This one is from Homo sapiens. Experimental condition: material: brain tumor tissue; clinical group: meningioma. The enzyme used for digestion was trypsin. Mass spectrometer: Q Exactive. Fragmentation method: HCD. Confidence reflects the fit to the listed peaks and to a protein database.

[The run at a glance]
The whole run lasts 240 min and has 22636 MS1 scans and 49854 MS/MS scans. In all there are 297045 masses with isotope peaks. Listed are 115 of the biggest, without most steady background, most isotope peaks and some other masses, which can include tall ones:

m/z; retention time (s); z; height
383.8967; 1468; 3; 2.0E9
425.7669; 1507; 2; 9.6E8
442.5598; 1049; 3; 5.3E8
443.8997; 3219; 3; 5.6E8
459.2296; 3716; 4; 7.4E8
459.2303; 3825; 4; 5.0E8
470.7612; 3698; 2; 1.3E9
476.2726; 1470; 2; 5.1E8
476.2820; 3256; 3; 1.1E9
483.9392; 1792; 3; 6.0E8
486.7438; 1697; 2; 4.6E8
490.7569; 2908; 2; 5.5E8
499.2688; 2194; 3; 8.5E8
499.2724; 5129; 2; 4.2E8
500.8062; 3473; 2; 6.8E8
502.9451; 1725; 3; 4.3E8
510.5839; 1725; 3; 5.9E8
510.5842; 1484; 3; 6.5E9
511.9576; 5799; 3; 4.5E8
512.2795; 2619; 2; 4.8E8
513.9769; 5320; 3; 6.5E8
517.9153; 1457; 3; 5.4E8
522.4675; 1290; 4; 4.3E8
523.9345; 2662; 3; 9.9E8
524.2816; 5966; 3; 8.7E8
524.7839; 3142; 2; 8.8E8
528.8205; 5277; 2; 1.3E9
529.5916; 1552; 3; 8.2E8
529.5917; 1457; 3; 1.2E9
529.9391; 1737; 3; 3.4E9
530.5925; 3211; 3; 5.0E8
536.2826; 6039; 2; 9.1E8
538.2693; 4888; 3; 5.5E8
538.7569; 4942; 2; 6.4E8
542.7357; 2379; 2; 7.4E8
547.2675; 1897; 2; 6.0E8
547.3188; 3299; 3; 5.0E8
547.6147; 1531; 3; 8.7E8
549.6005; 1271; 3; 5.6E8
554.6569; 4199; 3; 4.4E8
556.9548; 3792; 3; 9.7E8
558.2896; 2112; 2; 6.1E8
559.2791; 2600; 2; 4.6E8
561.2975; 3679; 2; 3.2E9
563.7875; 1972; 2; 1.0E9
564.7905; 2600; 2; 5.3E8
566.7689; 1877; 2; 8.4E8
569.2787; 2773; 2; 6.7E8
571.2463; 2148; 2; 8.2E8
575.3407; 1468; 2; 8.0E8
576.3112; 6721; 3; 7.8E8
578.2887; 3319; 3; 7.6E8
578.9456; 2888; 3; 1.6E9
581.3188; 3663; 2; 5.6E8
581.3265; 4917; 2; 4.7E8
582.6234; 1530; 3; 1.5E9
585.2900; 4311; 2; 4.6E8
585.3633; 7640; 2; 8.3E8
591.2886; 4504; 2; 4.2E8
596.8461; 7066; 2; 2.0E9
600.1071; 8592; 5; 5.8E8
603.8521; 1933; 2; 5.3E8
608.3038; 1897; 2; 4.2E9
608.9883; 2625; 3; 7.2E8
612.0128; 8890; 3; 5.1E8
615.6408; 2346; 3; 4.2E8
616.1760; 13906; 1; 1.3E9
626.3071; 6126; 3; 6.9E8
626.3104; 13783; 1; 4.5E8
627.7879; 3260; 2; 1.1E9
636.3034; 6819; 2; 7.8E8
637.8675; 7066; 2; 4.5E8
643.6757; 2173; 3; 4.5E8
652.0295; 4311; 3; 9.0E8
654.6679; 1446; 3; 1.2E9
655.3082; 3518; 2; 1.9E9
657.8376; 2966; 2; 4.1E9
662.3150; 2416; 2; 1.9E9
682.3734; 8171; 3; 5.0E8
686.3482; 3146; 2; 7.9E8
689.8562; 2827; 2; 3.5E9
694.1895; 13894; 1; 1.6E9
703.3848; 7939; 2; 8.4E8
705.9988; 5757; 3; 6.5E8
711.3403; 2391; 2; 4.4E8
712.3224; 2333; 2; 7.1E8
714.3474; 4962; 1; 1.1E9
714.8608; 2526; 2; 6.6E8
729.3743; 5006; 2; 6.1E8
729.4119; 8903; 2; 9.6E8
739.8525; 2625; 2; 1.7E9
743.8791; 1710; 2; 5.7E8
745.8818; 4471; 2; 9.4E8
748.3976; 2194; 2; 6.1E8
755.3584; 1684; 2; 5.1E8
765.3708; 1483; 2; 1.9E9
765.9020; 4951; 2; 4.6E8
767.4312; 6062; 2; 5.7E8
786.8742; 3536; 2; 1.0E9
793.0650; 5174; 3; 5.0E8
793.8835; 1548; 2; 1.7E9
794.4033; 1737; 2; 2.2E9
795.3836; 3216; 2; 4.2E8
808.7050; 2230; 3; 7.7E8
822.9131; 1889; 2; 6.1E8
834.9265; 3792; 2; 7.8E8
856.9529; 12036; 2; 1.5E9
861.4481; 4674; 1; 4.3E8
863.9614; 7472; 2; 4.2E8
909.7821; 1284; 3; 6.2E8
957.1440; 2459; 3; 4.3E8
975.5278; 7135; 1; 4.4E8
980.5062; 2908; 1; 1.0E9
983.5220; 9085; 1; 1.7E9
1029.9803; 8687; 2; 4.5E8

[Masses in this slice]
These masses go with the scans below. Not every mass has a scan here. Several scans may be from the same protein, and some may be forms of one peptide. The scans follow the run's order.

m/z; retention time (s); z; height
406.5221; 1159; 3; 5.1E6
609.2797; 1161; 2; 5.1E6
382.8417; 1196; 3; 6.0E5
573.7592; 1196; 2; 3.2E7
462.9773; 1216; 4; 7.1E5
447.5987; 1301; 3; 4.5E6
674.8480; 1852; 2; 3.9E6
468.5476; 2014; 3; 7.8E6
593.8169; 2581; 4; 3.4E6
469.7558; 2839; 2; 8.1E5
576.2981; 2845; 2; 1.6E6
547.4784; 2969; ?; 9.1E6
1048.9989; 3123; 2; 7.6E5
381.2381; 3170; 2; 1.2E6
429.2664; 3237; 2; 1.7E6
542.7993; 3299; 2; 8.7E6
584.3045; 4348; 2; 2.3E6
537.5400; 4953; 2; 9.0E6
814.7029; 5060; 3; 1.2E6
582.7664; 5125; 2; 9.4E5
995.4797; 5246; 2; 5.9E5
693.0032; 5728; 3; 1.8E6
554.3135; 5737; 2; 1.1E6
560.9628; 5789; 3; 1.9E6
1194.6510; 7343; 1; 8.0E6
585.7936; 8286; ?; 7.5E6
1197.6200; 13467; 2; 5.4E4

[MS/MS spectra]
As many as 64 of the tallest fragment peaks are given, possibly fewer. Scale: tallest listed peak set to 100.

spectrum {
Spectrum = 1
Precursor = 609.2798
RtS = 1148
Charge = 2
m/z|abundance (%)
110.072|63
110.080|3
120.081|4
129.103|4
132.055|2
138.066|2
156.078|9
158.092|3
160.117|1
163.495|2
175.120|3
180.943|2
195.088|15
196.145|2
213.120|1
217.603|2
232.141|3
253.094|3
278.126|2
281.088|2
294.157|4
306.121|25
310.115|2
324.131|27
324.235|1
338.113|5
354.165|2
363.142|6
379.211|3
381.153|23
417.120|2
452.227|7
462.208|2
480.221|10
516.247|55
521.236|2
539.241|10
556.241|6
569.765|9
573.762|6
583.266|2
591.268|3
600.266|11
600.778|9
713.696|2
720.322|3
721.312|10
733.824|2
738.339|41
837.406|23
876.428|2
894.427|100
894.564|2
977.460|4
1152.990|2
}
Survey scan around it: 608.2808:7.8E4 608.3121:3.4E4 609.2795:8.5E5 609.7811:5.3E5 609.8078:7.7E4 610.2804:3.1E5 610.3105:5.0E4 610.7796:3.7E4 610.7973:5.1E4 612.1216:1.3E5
Candidates, best first:
1. ADHGVQAC[Carbamidomethyl]FGR 0.99
Protein: Guanine nucleotide-binding protein G(i) subunit alpha-2 (GNAI2, P04899)
Fragment matches: 894.427: y8+; 110.072: imm. H; 516.247: y9++; 738.339: y6+; 324.131: b3+; 306.121: b3-H2O+; 381.153: b4+; 837.406: y7+; 195.088: int HG; 480.221: b5+; 539.241: y4+; 721.312: y6-NH3+; 452.227: a5+; 363.142: b4-H2O+; 573.762: y10++; 294.157: int HGV; 120.081: imm. F; 158.092: y1-NH3+; 175.120: y1+; 379.211: y3+; 253.094: int DH; 232.141: y2+; 462.208: b5-H2O+; 310.115: int DHG

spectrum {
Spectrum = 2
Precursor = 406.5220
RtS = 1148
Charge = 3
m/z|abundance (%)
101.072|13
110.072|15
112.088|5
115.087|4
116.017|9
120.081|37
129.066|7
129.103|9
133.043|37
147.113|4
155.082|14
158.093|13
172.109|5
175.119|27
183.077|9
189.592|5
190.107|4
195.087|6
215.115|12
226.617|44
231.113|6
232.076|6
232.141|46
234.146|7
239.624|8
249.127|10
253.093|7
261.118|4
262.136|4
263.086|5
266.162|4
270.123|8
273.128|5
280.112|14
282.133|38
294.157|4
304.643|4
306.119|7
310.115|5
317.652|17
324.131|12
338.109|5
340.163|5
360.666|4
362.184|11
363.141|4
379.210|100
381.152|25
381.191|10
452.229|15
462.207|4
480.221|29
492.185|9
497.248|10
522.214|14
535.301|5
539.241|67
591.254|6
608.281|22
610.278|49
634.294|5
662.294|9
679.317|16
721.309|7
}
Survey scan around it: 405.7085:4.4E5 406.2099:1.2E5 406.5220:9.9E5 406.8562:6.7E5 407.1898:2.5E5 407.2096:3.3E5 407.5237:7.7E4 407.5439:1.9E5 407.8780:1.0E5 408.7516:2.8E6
Same neutral mass as scan 1, at another charge and at about the same time. Recurring here: scan 1's b3+, b4+, b5+, y1+, y2+, y3+ and y4+.
Candidates, best first:
1. ADHGVQAC[Carbamidomethyl]FGR 0.99
Protein: Guanine nucleotide-binding protein G(i) subunit alpha-2 (GNAI2, P04899)
Fragment matches: 379.210: y3+; 539.241: y4+; 610.278: y5+; 232.141: y2+; 120.081: imm. F; 133.043: imm. C(cam); 480.221: b5+; 175.119: y1+; 381.152: b4+; 608.281: b6+; 679.317: b7+; 110.072: imm. H; 452.229: a5+; 101.072: imm. Q; 158.093: y1-NH3+; 215.115: y2-NH3+; 324.131: b3+; 362.184: y3-NH3+; 662.294: b7-NH3+; 270.123: y4++; 306.119: b3-H2O+; 721.309: y6-NH3+; 253.093: int DH; 195.087: int HG; 232.076: int AC[Carbamidomethyl]; 591.254: b6-NH3+; 112.088: imm. R-NH3; 310.115: int DHG; 340.163: b7++; 304.643: b6++; 363.141: b4-H2O+; 294.157: int HGV; 462.207: b5-H2O+; 190.107: y3++

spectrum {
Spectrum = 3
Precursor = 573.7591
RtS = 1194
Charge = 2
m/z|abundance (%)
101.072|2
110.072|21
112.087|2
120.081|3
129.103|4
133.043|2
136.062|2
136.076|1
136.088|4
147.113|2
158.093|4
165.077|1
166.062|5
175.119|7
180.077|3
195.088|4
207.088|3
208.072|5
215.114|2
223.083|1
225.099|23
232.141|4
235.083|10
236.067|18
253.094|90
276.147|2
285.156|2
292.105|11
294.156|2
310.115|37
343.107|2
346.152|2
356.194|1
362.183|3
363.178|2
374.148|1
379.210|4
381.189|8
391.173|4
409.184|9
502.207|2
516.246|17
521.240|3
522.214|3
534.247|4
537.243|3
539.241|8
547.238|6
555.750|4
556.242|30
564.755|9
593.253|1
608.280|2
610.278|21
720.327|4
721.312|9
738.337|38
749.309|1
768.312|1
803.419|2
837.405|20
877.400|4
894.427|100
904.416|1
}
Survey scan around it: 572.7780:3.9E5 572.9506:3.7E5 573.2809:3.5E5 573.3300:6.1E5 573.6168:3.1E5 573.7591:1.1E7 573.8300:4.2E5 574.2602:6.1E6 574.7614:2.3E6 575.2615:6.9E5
Against scan 2, this peptide measures about 71.04 Da lighter. Shared peaks include that scan's y1+, y2+, y3+, y4+ and y5+. Moved by the same mass: scan 2's b3+ to 253.094 (b2+ here), b4+ to 310.115 (b3+ here), b5+ to 409.184 (b4+ here), b6+ to 537.243 (b5+ here), b7+ to 608.280 (b6+ here).
Candidates, best first:
1. DHGVQAC[Carbamidomethyl]FGR 0.99
Protein: Guanine nucleotide-binding protein G(i) subunit alpha-2 (GNAI2, P04899)
Fragment matches: 894.427: y8+; 253.094: b2+; 738.337: y6+; 310.115: b3+; 225.099: a2+; 610.278: y5+; 110.072: imm. H; 837.405: y7+; 516.246: y9++; 292.105: b3-H2O+; 235.083: b2-H2O+; 409.184: b4+; 564.755: prec-H2O++; 721.312: y6-NH3+; 539.241: y4+; 381.189: a4+; 175.119: y1+; 877.400: y8-NH3+; 379.210: y3+; 195.088: int HG; 232.141: y2+; 391.173: b4-H2O+; 158.093: y1-NH3+; 537.243: b5+; 120.081: imm. F; 522.214: y4-NH3+; 362.183: y3-NH3+; 608.280: b6+; 112.087: imm. R-NH3; 133.043: imm. C(cam); 101.072: imm. Q; 294.156: int HGV; 215.114: y2-NH3+; 285.156: int GVQ; 593.253: y5-NH3+; 356.194: int GVQA; 768.312: b7+

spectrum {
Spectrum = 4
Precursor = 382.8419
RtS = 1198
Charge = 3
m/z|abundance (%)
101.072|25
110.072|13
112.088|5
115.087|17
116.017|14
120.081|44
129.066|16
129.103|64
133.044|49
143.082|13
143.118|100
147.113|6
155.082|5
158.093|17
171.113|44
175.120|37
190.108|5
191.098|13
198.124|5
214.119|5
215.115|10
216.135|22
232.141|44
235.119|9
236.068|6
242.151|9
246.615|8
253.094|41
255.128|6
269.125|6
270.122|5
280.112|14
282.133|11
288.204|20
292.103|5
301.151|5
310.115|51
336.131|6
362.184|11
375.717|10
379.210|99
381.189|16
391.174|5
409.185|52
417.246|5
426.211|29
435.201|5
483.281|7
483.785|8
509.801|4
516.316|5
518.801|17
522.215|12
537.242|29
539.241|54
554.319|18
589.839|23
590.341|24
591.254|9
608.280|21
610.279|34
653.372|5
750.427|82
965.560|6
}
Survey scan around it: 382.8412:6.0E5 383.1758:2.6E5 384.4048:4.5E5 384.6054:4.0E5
Same neutral mass as scan 3, at another charge and at about the same time. Recurring here: that scan's b4+, b5+, b6+, y1+, y2+, y3+, y4+ and y5+.
Candidates, best first:
1. DHGVQAC[Carbamidomethyl]FGR 0.99
Protein: Guanine nucleotide-binding protein G(i) subunit alpha-2 (GNAI2, P04899)
Fragment matches: 379.210: y3+; 539.241: y4+; 409.185: b4+; 310.115: b3+; 133.044: imm. C(cam); 232.141: y2+; 120.081: imm. F; 253.094: b2+; 175.120: y1+; 610.279: y5+; 537.242: b5+; 101.072: imm. Q; 608.280: b6+; 158.093: y1-NH3+; 381.189: a4+; 110.072: imm. H; 522.215: y4-NH3+; 362.184: y3-NH3+; 215.115: y2-NH3+; 591.254: b6-NH3+; 269.125: b5++; 292.103: b3-H2O+; 270.122: y4++; 391.174: b4-H2O+; 112.088: imm. R-NH3; 190.108: y3++

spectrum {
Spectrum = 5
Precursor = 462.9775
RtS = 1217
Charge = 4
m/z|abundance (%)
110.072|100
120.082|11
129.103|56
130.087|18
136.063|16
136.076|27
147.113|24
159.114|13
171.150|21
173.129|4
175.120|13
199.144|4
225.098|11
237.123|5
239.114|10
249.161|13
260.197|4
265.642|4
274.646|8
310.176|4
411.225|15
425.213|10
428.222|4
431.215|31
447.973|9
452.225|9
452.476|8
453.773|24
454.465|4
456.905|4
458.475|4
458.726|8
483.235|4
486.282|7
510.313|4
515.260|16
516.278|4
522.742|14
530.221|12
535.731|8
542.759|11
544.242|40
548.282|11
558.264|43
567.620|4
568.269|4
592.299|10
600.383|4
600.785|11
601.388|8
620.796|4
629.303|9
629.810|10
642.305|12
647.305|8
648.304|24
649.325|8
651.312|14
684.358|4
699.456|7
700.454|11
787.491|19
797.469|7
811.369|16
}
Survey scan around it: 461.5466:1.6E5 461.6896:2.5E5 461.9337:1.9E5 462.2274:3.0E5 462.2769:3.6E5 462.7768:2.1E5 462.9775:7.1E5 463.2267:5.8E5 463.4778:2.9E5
Candidates, best first:
1. [Carbamyl]-SVGRDEREDITHTYK 0.80
Protein: Protein-glutamine gamma-glutamyltransferase 2 (TGM2, P21980), if the peptide is right
Fragment matches: 110.072: imm. H; 129.103: y1-H2O+; 558.264: b5+; 544.242: b9++; 431.215: y10+++; 136.076: imm. Y; 147.113: y1+; 130.087: y1-NH3+; 411.225: y3+; 651.312: b11++; 642.305: b11-H2O++; 530.221: int DERE; 548.282: y4+; 600.785: b10++; 239.114: int TH; 535.731: b9-NH3++; 274.646: y4++; 458.726: prec-NH3++++; 649.325: y5+; 310.176: y2+; 265.642: y4-H2O++; 568.269: b14+++; 458.475: prec-H2O++++

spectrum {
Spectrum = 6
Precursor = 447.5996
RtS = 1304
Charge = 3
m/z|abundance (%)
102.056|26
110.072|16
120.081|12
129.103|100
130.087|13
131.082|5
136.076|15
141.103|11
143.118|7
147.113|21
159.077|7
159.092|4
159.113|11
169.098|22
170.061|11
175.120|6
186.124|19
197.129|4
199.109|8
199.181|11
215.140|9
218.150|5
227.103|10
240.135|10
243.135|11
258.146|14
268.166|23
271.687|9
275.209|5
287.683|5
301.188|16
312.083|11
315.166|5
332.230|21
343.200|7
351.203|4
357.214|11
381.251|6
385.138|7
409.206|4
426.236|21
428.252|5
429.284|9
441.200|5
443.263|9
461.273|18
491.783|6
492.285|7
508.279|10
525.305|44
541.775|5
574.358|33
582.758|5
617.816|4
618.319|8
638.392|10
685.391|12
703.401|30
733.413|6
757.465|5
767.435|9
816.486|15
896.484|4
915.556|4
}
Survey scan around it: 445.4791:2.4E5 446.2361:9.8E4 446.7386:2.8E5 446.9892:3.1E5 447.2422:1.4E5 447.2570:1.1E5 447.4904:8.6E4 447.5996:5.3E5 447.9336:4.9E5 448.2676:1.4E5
Candidates, best first:
1. KEPAVLELEGKK 0.99
Protein: Adenylyl cyclase-associated protein 1 (CAP1, Q01518)
Fragment matches: 129.103: y1-H2O+; 525.305: b5+; 574.358: y5+; 703.401: y6+; 102.056: imm. E; 268.166: int PAV; 169.098: b3-H2O++; 332.230: y3+; 426.236: b4+; 147.113: y1+; 186.124: int GK; 461.273: y4+; 816.486: y7+; 258.146: b2+; 130.087: y1-NH3+; 685.391: y6-H2O+; 243.135: int LE; 227.103: int EP; 240.135: b2-H2O+; 508.279: b5-NH3+; 638.392: b6+; 215.140: int LE-CO; 767.435: b7+; 443.263: y4-H2O+; 199.109: int EP-CO; 343.200: y6-H2O++; 381.251: int PAVL; 287.683: y5++; 275.209: y2+; 315.166: int EGK; 428.252: int LEGK; 915.556: y8+; 409.206: b4-NH3+

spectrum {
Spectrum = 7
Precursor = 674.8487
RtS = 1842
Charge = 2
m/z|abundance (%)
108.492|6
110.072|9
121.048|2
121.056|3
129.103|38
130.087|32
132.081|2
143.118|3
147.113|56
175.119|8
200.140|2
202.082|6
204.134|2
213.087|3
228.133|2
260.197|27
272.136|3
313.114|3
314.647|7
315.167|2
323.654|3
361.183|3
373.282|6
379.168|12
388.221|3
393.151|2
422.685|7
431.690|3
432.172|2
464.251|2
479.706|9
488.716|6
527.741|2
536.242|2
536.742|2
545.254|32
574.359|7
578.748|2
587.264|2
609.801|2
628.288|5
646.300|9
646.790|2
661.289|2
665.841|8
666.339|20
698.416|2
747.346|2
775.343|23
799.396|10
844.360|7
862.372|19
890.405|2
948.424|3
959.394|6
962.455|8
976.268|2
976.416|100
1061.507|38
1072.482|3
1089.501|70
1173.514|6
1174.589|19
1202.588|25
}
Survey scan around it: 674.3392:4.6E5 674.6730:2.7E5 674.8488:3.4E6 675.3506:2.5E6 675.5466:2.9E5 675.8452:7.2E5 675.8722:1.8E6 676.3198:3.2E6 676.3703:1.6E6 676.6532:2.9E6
Candidates, best first:
1. RDC[Carbamidomethyl]LTESNLIK 0.99
Protein: Protein-glutamine gamma-glutamyltransferase 2 (TGM2, P21980)
Fragment matches: 976.416: b8+; 1089.501: b9+; 147.113: y1+; 129.103: y1-H2O+; 1061.507: a9+; 130.087: y1-NH3+; 545.254: b4+; 260.197: y2+; 1202.588: b10+; 775.343: b6+; 666.339: prec-NH3++; 1174.589: y10-H2O+; 862.372: b7+; 379.168: b6-H2O++; 646.300: b5+; 479.706: b8-H2O++; 665.841: prec-H2O++; 844.360: b7-H2O+; 314.647: b5-H2O++; 574.359: y5+; 422.685: b7-H2O++; 202.082: int SN; 488.716: b8++; 959.394: b8-NH3+; 373.282: y3+; 628.288: b5-H2O+; 948.424: a8+; 1072.482: b9-NH3+; 323.654: b5++; 431.690: b7++; 272.136: b2+; 536.742: b9-NH3++; 315.167: int SNL; 536.242: b9-H2O++; 200.140: int NL-CO; 432.172: b3+; 747.346: a6+; 228.133: int NL

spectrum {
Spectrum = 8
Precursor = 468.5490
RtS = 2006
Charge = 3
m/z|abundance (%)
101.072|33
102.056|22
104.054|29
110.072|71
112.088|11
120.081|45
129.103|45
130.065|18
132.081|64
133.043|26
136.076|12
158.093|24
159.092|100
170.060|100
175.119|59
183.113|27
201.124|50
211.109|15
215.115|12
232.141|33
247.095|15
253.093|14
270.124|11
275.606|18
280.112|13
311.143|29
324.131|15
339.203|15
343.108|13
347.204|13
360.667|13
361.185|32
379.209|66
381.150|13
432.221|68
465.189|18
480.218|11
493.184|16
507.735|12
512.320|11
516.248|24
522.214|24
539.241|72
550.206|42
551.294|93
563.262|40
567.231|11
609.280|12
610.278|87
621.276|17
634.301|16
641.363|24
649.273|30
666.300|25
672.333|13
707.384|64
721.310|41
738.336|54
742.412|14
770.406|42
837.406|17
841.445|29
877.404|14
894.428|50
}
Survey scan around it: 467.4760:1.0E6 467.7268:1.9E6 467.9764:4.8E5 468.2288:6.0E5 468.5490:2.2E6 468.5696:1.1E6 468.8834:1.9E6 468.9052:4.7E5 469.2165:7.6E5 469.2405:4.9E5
Compared with scan 1, this peptide measures about 186.08 Da heavier. The peaks in common include scan 1's y1+, y2+, y3+, y4+, y6+, y7+, y8+ and y9++. Shifted by that mass: scan 1's b4+ to 567.231 (b5+ here), b5+ to 666.300 (b6+ here).
Candidates, best first:
1. WADHGVQAC[Carbamidomethyl]FGR 0.99
Protein: Guanine nucleotide-binding protein G(i) subunit alpha-2 (GNAI2, P04899)
Fragment matches: 159.092: imm. W; 610.278: y5+; 539.241: y4+; 110.072: imm. H; 379.209: y3+; 175.119: y1+; 738.336: y6+; 894.428: y8+; 120.081: imm. F; 721.310: y6-NH3+; 232.141: y2+; 101.072: imm. Q; 133.043: imm. C(cam); 666.300: b6+; 522.214: y4-NH3+; 516.248: y9++; 158.093: y1-NH3+; 837.406: y7+; 324.131: int ADH; 253.093: int DH; 877.404: y8-NH3+; 381.150: int ADHG; 507.735: y9-NH3++; 609.280: y11++; 215.115: y2-NH3+; 567.231: b5+; 112.088: imm. R-NH3; 270.124: y4++

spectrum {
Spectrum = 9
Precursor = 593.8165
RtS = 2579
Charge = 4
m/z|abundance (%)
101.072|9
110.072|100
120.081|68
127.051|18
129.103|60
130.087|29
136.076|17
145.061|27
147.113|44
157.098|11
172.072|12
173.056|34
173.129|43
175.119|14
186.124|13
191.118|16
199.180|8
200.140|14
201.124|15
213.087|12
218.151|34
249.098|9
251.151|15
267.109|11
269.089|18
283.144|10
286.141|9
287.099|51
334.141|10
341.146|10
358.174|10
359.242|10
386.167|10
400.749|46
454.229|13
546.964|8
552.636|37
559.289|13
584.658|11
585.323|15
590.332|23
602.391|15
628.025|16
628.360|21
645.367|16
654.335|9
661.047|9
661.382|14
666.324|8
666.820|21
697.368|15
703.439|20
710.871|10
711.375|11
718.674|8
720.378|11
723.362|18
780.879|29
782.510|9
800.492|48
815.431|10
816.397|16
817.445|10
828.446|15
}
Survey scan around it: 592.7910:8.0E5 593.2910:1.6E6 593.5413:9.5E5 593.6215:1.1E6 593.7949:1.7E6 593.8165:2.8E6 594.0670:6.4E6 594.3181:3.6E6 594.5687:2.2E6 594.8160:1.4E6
Candidates, best first:
1. DGNVLLH[Carbamidomethyl]EMQIQHPTASLIAK 0.20
2. DGNVLLHEMQIQH[Carbamidomethyl]PTASLIAK 0.15
Protein: T-complex protein 1 subunit zeta (CCT6A, P40227), if the peptide is right
Fragment matches (top candidate): 110.072: imm. H; 129.103: y1-H2O+; 287.099: b3+; 800.492: y8+; 400.749: y8++; 147.113: y1+; 218.151: y2+; 173.056: b2+; 130.087: y1-NH3+; 145.061: a2+; 703.439: y7+; 269.089: b3-H2O+; 645.367: y12-NH3++; 201.124: y2-NH3+; 602.391: y6+; 200.140: y2-H2O+; 172.072: int GN; 386.167: b4+; 358.174: a4+; 101.072: imm. Q

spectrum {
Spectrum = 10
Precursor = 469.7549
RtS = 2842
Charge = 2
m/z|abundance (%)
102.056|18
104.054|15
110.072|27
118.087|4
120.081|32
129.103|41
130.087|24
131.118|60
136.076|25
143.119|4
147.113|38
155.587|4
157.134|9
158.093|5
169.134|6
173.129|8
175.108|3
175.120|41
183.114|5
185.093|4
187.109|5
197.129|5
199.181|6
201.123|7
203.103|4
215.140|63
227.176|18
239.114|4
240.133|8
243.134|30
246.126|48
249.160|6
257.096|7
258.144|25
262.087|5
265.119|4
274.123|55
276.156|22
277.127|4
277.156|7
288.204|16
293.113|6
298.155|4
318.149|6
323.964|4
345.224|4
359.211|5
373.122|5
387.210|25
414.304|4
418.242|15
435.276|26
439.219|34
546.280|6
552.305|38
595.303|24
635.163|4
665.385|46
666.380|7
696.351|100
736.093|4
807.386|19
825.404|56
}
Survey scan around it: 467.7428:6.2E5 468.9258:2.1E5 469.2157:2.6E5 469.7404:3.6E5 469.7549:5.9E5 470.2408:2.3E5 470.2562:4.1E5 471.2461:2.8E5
Candidates, best first:
1. LC[Carbamidomethyl]ILYEK 0.99
Protein: Protein-glutamine gamma-glutamyltransferase 2 (TGM2, P21980)
Fragment matches: 274.123: b2+; 246.126: a2+; 665.385: y5+; 129.103: y1-H2O+; 552.305: y4+; 147.113: y1+; 439.219: y3+; 387.210: b3+; 258.144: y2-H2O+; 136.076: imm. Y; 130.087: y1-NH3+; 276.156: y2+; 102.056: imm. E; 359.211: a3+

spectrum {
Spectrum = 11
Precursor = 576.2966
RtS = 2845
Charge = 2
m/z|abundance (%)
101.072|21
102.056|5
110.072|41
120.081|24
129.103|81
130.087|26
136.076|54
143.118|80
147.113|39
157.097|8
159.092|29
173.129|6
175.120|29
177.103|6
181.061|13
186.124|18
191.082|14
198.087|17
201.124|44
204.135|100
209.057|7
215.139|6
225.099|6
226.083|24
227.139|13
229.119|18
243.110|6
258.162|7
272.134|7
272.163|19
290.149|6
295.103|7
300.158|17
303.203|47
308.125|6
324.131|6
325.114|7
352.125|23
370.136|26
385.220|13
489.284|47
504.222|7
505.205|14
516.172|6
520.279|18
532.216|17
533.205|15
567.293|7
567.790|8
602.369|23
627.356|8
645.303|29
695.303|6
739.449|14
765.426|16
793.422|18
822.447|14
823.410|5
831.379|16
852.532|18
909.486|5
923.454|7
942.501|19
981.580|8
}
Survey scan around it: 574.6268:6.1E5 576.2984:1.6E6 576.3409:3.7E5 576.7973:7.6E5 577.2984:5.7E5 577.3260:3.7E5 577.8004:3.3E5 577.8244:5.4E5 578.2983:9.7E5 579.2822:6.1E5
Candidates, best first:
1. QNSGYIWVGK 0.99
Protein: Scinderin (SCIN, Q9Y6U3)
Fragment matches: 204.135: y2+; 129.103: y1-H2O+; 136.076: imm. Y; 489.284: y4+; 303.203: y3+; 147.113: y1+; 645.303: b6-H2O+; 159.092: imm. W; 130.087: y1-NH3+; 370.136: b4-NH3+; 226.083: b2-NH3+; 602.369: y5+; 101.072: a1+; 186.124: y2-H2O+; 532.216: b5-H2O+; 765.426: y6+; 831.379: b7-H2O+; 533.205: b5-NH3+; 822.447: y7+; 567.790: prec-NH3++; 157.097: int VG; 567.293: prec-H2O++; 243.110: b2+; 225.099: b2-H2O+; 308.125: int SGY; 909.486: y8+

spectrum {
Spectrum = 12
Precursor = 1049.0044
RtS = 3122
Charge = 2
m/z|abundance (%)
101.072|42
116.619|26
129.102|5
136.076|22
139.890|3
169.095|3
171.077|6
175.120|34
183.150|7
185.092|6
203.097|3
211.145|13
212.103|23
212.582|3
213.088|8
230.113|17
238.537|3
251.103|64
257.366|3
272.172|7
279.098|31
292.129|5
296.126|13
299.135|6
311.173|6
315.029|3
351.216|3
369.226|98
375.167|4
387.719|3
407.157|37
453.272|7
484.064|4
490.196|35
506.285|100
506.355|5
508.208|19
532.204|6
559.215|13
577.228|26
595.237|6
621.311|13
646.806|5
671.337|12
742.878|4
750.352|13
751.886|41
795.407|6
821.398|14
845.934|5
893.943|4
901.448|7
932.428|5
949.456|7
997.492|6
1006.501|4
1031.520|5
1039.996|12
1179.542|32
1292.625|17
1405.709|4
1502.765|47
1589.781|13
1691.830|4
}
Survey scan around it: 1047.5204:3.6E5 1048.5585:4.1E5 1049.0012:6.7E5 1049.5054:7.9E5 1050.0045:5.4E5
Candidates, best first:
1. DYQTSPLLETQAEDHPPR 0.99
Protein: Scinderin (SCIN, Q9Y6U3)
Fragment matches: 506.285: y4+; 369.226: y3+; 251.103: a2+; 1502.765: y13+; 101.072: imm. Q; 751.886: y13++; 407.157: b3+; 490.196: b4-H2O+; 175.120: y1+; 1179.542: y10+; 279.098: b2+; 577.228: b5-H2O+; 212.103: int QT-H2O; 136.076: imm. Y; 508.208: b4+; 230.113: int QT; 1292.625: y11+; 821.398: y7+; 750.352: y6+; 1589.781: y14+; 621.311: y5+; 211.145: int PL; 1039.996: prec-H2O++; 949.456: y8+; 183.150: int PL-CO; 272.172: y2+; 453.272: int PLLE; 185.092: int SP; 795.407: y14++; 595.237: b5+; 292.129: int YQ; 845.934: y15++; 932.428: y8-NH3+; 742.878: y13-H2O++; 1405.709: y12+; 351.216: y3-H2O+

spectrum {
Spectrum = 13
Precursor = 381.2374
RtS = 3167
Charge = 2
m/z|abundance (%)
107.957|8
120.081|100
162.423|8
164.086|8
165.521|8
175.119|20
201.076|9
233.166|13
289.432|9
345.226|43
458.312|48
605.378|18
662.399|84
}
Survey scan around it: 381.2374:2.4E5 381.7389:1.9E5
Candidates, best first:
1. VGFIIGR 0.99
Protein: Far upstream element-binding protein 1 (FUBP1, Q96AE4) (or a close relative)
Fragment matches: 120.081: imm. F; 662.399: y6+; 458.312: y4+; 345.226: y3+; 175.119: y1+; 605.378: y5+

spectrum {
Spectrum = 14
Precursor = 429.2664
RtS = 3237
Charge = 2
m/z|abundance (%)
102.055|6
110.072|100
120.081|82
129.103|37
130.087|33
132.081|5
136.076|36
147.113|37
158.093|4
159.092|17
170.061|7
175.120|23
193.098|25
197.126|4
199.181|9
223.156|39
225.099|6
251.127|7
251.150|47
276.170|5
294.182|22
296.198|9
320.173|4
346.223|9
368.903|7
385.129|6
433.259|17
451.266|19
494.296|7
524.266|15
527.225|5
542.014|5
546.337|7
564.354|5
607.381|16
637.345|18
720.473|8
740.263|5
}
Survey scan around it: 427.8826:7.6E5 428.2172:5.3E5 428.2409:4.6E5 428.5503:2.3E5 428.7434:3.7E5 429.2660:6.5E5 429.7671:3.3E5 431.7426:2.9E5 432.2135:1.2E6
Candidates, best first:
1. HLLSLFK 0.99
Protein: Scinderin (SCIN, Q9Y6U3)
Fragment matches: 110.072: imm. H; 120.081: imm. F; 251.150: b2+; 223.156: a2+; 129.103: y1-H2O+; 147.113: y1+; 130.087: y1-NH3+; 294.182: y2+; 451.266: b4+; 433.259: b4-H2O+; 607.381: y5+; 346.223: b3-H2O+; 720.473: y6+; 494.296: y4+; 546.337: b5-H2O+; 564.354: b5+; 276.170: y2-H2O+

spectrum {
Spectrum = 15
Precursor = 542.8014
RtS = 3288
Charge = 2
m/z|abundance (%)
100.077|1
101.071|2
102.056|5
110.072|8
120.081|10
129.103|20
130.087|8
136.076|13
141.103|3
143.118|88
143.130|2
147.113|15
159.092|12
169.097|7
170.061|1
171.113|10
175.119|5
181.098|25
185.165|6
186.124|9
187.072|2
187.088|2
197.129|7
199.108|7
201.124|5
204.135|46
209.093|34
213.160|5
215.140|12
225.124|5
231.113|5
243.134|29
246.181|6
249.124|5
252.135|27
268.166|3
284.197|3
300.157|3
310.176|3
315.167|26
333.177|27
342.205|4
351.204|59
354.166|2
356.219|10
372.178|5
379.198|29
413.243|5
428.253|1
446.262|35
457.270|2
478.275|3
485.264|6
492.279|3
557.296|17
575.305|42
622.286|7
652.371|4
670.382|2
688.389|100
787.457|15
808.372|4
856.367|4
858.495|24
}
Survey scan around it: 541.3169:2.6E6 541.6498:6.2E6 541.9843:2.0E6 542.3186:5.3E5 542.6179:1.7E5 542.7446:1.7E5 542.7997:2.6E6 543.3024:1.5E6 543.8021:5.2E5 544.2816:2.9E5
Candidates, best first:
1. EPAVLELEGK 0.99
Protein: Adenylyl cyclase-associated protein 1 (CAP1, Q01518)
Fragment matches: 688.389: y6+; 143.118: int AV-CO; 204.135: y2+; 575.305: y5+; 446.262: y4+; 209.093: b2-H2O+; 243.134: int LE; 379.198: b4-H2O+; 333.177: y3+; 315.167: y3-H2O+; 858.495: y8+; 129.103: y1-H2O+; 557.296: y5-H2O+; 787.457: y7+; 147.113: y1+; 215.140: int LE-CO; 171.113: int AV; 356.219: int LEL; 186.124: y2-H2O+; 130.087: y1-NH3+; 169.097: int PA; 199.108: a2+; 485.264: int LELE; 185.165: int VL-CO; 102.056: a1+; 213.160: int VL; 225.124: int LE-H2O; 413.243: int AVLE; 372.178: int ELE; 342.205: int VLE; 284.197: int AVL; 268.166: int PAV; 141.103: int PA-CO; 478.275: y9++; 492.279: b5-H2O+; 300.157: int LEG; 670.382: y6-H2O+; 187.072: int EG; 354.166: int ELE-H2O; 428.253: y4-H2O+

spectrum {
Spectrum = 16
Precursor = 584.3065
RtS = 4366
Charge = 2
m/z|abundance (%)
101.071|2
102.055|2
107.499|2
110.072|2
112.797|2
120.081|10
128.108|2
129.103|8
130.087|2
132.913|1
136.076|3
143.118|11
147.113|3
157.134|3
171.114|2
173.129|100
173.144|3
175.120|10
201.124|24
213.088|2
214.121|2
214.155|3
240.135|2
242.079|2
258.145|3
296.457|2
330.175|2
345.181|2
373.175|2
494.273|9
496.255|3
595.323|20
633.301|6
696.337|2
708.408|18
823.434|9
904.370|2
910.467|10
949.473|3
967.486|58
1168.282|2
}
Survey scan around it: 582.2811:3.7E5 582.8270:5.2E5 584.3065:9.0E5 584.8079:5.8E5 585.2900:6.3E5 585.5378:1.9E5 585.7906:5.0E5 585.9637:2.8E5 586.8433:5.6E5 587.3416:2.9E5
Candidates, best first:
1. SLGSDLTFATR 0.99
Protein: Beta-2-syntrophin (SNTB2, Q13425)
Fragment matches: 173.129: a2+; 967.486: y9+; 201.124: b2+; 595.323: y5+; 708.408: y6+; 143.118: int LG-CO; 120.081: imm. F; 175.120: y1+; 910.467: y8+; 823.434: y7+; 494.273: y4+; 258.145: b3+; 949.473: y9-H2O+; 373.175: int LGSD; 171.114: int LG; 345.181: b4+; 330.175: y3-NH3+; 240.135: b3-H2O+

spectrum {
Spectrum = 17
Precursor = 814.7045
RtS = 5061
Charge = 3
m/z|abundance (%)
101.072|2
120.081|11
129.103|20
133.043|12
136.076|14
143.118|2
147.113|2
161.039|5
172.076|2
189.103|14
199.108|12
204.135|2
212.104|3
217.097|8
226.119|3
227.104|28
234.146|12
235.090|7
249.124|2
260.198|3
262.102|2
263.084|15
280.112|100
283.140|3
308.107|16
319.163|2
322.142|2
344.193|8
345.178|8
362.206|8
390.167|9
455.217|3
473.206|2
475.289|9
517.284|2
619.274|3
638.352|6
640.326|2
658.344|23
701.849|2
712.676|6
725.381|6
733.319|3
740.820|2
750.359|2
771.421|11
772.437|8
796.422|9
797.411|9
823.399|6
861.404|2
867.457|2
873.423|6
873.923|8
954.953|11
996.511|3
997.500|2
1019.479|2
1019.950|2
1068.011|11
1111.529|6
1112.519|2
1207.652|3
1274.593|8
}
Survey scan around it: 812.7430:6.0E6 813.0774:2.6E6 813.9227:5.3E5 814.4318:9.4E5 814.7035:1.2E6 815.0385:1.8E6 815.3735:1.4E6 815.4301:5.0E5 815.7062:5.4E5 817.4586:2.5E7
Candidates, best first:
1. C[Carbamidomethyl]FPEYTGANKYDEAASYIQSK 0.99
Protein: Guanine nucleotide-binding protein G(i) subunit alpha-2 (GNAI2, P04899)
Fragment matches: 280.112: a2+; 227.104: int PE; 129.103: y1-H2O+; 308.107: b2+; 136.076: imm. Y; 199.108: int PE-CO; 133.043: a1+; 234.146: y2+; 954.953: y17++; 120.081: imm. F; 1068.011: y19++; 796.422: y7+; 475.289: y4+; 390.167: int PEY; 345.178: y3-NH3+; 344.193: y3-H2O+; 362.206: y3+; 1274.593: y11+; 873.923: y16++ isotope; 638.352: y5+; 873.423: y16++; 1111.529: y10+; 725.381: y6+; 996.511: y9+; 619.274: int PEYTGA; 701.849: y12++; 322.142: int YTG; 1019.479: y18++; 147.113: y1+; 867.457: y8+; 750.359: y13-NH3++; 101.072: imm. Q

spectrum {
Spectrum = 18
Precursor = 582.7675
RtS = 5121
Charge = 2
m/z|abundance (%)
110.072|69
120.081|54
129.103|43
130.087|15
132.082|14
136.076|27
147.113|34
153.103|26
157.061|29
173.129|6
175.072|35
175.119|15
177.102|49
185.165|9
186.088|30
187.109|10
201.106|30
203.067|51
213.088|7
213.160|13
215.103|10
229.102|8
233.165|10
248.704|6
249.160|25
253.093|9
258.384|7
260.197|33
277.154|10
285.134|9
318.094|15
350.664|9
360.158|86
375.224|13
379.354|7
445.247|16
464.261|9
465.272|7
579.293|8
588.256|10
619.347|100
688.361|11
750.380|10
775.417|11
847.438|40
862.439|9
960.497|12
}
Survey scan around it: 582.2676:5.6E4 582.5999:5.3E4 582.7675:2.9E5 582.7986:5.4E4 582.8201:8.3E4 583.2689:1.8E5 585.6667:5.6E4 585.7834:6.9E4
Candidates, best first:
1. SDDPMPFDIK 0.99
Protein: Carbonyl reductase [NADPH] 3 (CBR3, O75828)
Fragment matches: 619.347: y5+; 360.158: int PFD; 120.081: imm. F; 203.067: b2+; 129.103: y1-H2O+; 847.438: y7+; 175.072: a2+; 147.113: y1+; 260.197: y2+; 318.094: b3+; 130.087: y1-NH3+; 375.224: y3+; 750.380: y6+

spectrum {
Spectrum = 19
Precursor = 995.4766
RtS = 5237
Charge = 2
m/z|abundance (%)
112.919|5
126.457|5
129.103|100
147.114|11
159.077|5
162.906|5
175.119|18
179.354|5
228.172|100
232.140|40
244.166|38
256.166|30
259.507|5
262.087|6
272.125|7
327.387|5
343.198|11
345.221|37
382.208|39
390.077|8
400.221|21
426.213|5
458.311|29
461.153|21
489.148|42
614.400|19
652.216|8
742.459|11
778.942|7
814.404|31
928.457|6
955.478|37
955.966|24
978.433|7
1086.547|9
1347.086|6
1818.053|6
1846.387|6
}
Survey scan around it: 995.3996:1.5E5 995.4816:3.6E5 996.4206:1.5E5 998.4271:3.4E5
Candidates, best first:
1. [Carbamidomethyl]-VVSGMVNC[Carbamidomethyl]NDDQGVLLGR 0.75
Protein: Protein-glutamine gamma-glutamyltransferase 2 (TGM2, P21980), if the peptide is right
Fragment matches: 129.103: a1+; 228.172: a2+; 232.140: y2+; 382.208: b4-H2O+; 955.478: y9-NH3+; 345.221: y3+; 256.166: b2+; 458.311: y4+; 400.221: b4+; 614.400: y6+; 175.119: y1+; 742.459: y7+; 343.198: b3+; 1086.547: y10+

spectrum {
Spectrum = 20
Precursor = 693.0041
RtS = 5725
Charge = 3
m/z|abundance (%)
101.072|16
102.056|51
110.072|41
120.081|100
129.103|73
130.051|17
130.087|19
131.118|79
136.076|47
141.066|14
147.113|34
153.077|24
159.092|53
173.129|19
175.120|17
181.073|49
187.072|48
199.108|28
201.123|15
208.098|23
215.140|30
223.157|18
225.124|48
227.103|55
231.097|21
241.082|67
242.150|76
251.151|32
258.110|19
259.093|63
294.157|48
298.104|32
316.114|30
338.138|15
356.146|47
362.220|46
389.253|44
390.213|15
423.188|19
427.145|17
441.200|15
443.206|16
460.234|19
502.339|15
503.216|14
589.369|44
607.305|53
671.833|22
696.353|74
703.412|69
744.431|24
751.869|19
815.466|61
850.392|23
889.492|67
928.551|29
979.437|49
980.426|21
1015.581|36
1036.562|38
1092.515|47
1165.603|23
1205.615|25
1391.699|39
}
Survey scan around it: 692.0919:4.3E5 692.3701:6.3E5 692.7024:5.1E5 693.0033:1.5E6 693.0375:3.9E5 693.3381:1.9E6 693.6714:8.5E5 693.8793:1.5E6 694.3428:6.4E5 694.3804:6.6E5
Candidates, best first:
1. IQEGEEPEEFWNSLGGKK 0.99
Protein: Scinderin (SCIN, Q9Y6U3)
Fragment matches: 120.081: imm. F; 242.150: b2+; 696.353: y12++; 129.103: y1-H2O+; 703.412: y7+; 889.492: y8+; 159.092: imm. W; 102.056: imm. E; 225.124: b2-NH3+; 356.146: int EEP; 389.253: y4+; 589.369: y6+; 1391.699: y12+; 1036.562: y9+; 147.113: y1+; 298.104: int EGE-H2O; 316.114: int EGE; 1165.603: y10+; 130.087: y1-NH3+; 751.869: y13-H2O++; 101.072: imm. Q; 338.138: int EEP-H2O; 502.339: y5+; 503.216: int PEEF

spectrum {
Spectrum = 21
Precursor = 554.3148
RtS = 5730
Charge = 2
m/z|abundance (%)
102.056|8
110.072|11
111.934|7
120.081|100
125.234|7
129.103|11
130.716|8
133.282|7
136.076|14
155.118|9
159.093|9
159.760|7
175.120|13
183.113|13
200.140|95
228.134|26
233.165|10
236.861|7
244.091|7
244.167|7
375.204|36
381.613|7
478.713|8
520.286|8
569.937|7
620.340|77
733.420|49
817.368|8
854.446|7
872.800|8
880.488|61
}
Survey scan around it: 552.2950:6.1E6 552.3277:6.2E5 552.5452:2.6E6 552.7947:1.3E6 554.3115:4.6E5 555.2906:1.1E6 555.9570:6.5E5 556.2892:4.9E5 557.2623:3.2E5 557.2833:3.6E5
Candidates, best first:
1. NLFLGSLTSR 0.75
Protein: Mitochondrial import inner membrane translocase subunit TIM50 (TIMM50, Q3ZCQ8), if the peptide is right
Fragment matches: 120.081: imm. F; 200.140: a2+; 620.340: y6+; 880.488: y8+; 733.420: y7+; 375.204: b3+; 228.134: b2+; 175.120: y1+

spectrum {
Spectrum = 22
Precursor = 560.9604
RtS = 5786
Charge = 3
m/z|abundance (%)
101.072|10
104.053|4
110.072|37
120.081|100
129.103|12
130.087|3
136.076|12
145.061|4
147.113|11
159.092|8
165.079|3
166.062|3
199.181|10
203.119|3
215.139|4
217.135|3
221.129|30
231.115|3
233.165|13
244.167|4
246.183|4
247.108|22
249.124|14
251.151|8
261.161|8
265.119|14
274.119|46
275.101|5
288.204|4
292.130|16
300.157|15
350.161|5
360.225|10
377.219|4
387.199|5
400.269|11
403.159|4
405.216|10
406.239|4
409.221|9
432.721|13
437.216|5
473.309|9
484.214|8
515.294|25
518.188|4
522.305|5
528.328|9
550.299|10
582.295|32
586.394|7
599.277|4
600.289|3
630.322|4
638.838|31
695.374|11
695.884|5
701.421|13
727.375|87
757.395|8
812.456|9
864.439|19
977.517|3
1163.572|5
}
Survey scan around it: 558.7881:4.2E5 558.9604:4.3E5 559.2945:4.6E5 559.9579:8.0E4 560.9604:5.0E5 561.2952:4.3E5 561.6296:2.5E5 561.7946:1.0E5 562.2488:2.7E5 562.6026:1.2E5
Candidates, best first:
1. [Carbamyl]-TFIIGELHPDDRPK 0.85
Protein: Cytochrome b5 (CYB5A, P00167)
Fragment matches: 120.081: imm. F; 727.375: y6+; 274.119: b2-H2O+; 110.072: imm. H; 582.295: y10++; 638.838: y11++; 515.294: y4+; 864.439: y7+; 292.130: b2+; 300.157: int IGE; 432.721: y7++; 233.165: int FI-CO; 129.103: y1-H2O+; 695.374: y12++; 147.113: y1+; 400.269: y3+; 405.216: b3+; 484.214: int PDDR; 261.161: int FI; 251.151: int LH; 437.216: int GELH; 630.322: y5+; 377.219: a3+; 145.061: b1+; 244.167: y2+; 977.517: y8+; 130.087: y1-NH3+

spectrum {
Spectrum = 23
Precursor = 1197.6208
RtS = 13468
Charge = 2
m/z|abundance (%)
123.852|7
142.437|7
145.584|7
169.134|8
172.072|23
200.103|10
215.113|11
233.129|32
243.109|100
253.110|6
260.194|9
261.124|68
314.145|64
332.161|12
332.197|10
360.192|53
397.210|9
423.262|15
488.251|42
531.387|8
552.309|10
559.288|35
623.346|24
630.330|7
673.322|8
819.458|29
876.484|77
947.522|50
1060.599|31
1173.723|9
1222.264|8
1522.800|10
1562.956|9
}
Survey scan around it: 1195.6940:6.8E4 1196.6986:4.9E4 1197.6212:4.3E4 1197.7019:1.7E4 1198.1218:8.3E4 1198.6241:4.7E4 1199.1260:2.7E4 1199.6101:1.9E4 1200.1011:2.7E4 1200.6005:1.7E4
Candidates, best first:
1. [Carbamyl]-AGAAPYVQAFDSLLAGPVAEYLK 0.85
Protein: Adenylyl cyclase-associated protein 1 (CAP1, Q01518)
Fragment matches: 243.109: b3+; 876.484: y8+; 261.124: int PY; 314.145: b4+; 360.192: int PYV; 947.522: y9+; 488.251: int PYVQ; 559.288: int PYVQA; 233.129: int PY-CO; 1060.599: y10+; 819.458: y7+; 623.346: y5+; 172.072: b2+; 423.262: y3+; 332.161: int APY; 215.113: a3+; 200.103: int QA; 1522.800: y14+; 552.309: y4+; 260.194: y2+; 397.210: int PVAE; 673.322: b7+

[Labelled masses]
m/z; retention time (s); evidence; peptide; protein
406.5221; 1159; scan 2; ADHGVQAC[Carbamidomethyl]FGR; GNAI2
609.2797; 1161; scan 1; ADHGVQAC[Carbamidomethyl]FGR; GNAI2
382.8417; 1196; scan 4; DHGVQAC[Carbamidomethyl]FGR; GNAI2
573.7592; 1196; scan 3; DHGVQAC[Carbamidomethyl]FGR; GNAI2
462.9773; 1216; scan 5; [Carbamyl]-SVGRDEREDITHTYK (uncertain); TGM2, if the peptide is right
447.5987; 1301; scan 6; KEPAVLELEGKK; CAP1
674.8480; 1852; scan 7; RDC[Carbamidomethyl]LTESNLIK; TGM2
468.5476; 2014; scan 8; WADHGVQAC[Carbamidomethyl]FGR; GNAI2
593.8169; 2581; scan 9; DGNVLLH[Carbamidomethyl]EMQIQHPTASLIAK (only a guess); CCT6A, if the peptide is right
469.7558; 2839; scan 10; LC[Carbamidomethyl]ILYEK; TGM2
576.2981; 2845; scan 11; QNSGYIWVGK; SCIN
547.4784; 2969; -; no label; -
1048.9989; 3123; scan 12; DYQTSPLLETQAEDHPPR; SCIN
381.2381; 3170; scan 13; VGFIIGR; FUBP1 (or a close relative)
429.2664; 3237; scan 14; HLLSLFK; SCIN
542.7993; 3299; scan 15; EPAVLELEGK; CAP1
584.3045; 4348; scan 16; SLGSDLTFATR; SNTB2
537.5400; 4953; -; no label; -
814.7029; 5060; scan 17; C[Carbamidomethyl]FPEYTGANKYDEAASYIQSK; GNAI2
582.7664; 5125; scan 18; SDDPMPFDIK; CBR3
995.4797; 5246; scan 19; [Carbamidomethyl]-VVSGMVNC[Carbamidomethyl]NDDQGVLLGR (uncertain); TGM2, if the peptide is right
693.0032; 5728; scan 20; IQEGEEPEEFWNSLGGKK; SCIN
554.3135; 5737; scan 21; NLFLGSLTSR (uncertain); TIMM50, if the peptide is right
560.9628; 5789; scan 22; [Carbamyl]-TFIIGELHPDDRPK; CYB5A
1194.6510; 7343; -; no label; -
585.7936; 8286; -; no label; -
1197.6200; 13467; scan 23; [Carbamyl]-AGAAPYVQAFDSLLAGPVAEYLK; CAP1

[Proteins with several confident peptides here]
- Scans 1, 2, 3, 4, 8 and 17: 4 peptides of Guanine nucleotide-binding protein G(i) subunit alpha-2 (GNAI2, P04899). These scans cover residues 132-143 and 287-307 of its 355 residues.
- Scans 6, 15 and 23: 3 peptides of Adenylyl cyclase-associated protein 1 (CAP1, Q01518). These scans cover residues 38-60 and 317-328 of its 475 residues.
- Scans 7 and 10: 2 peptides of Protein-glutamine gamma-glutamyltransferase 2 (TGM2, P21980). These scans cover residues 544-550 and 552-562 of its 687 residues. Scans 5 and 19 may belong here too.
- Scans 11, 12, 14 and 20: 4 peptides of Scinderin (SCIN, Q9Y6U3). These scans cover residues 481-487, 547-556 and 580-615 of its 715 residues.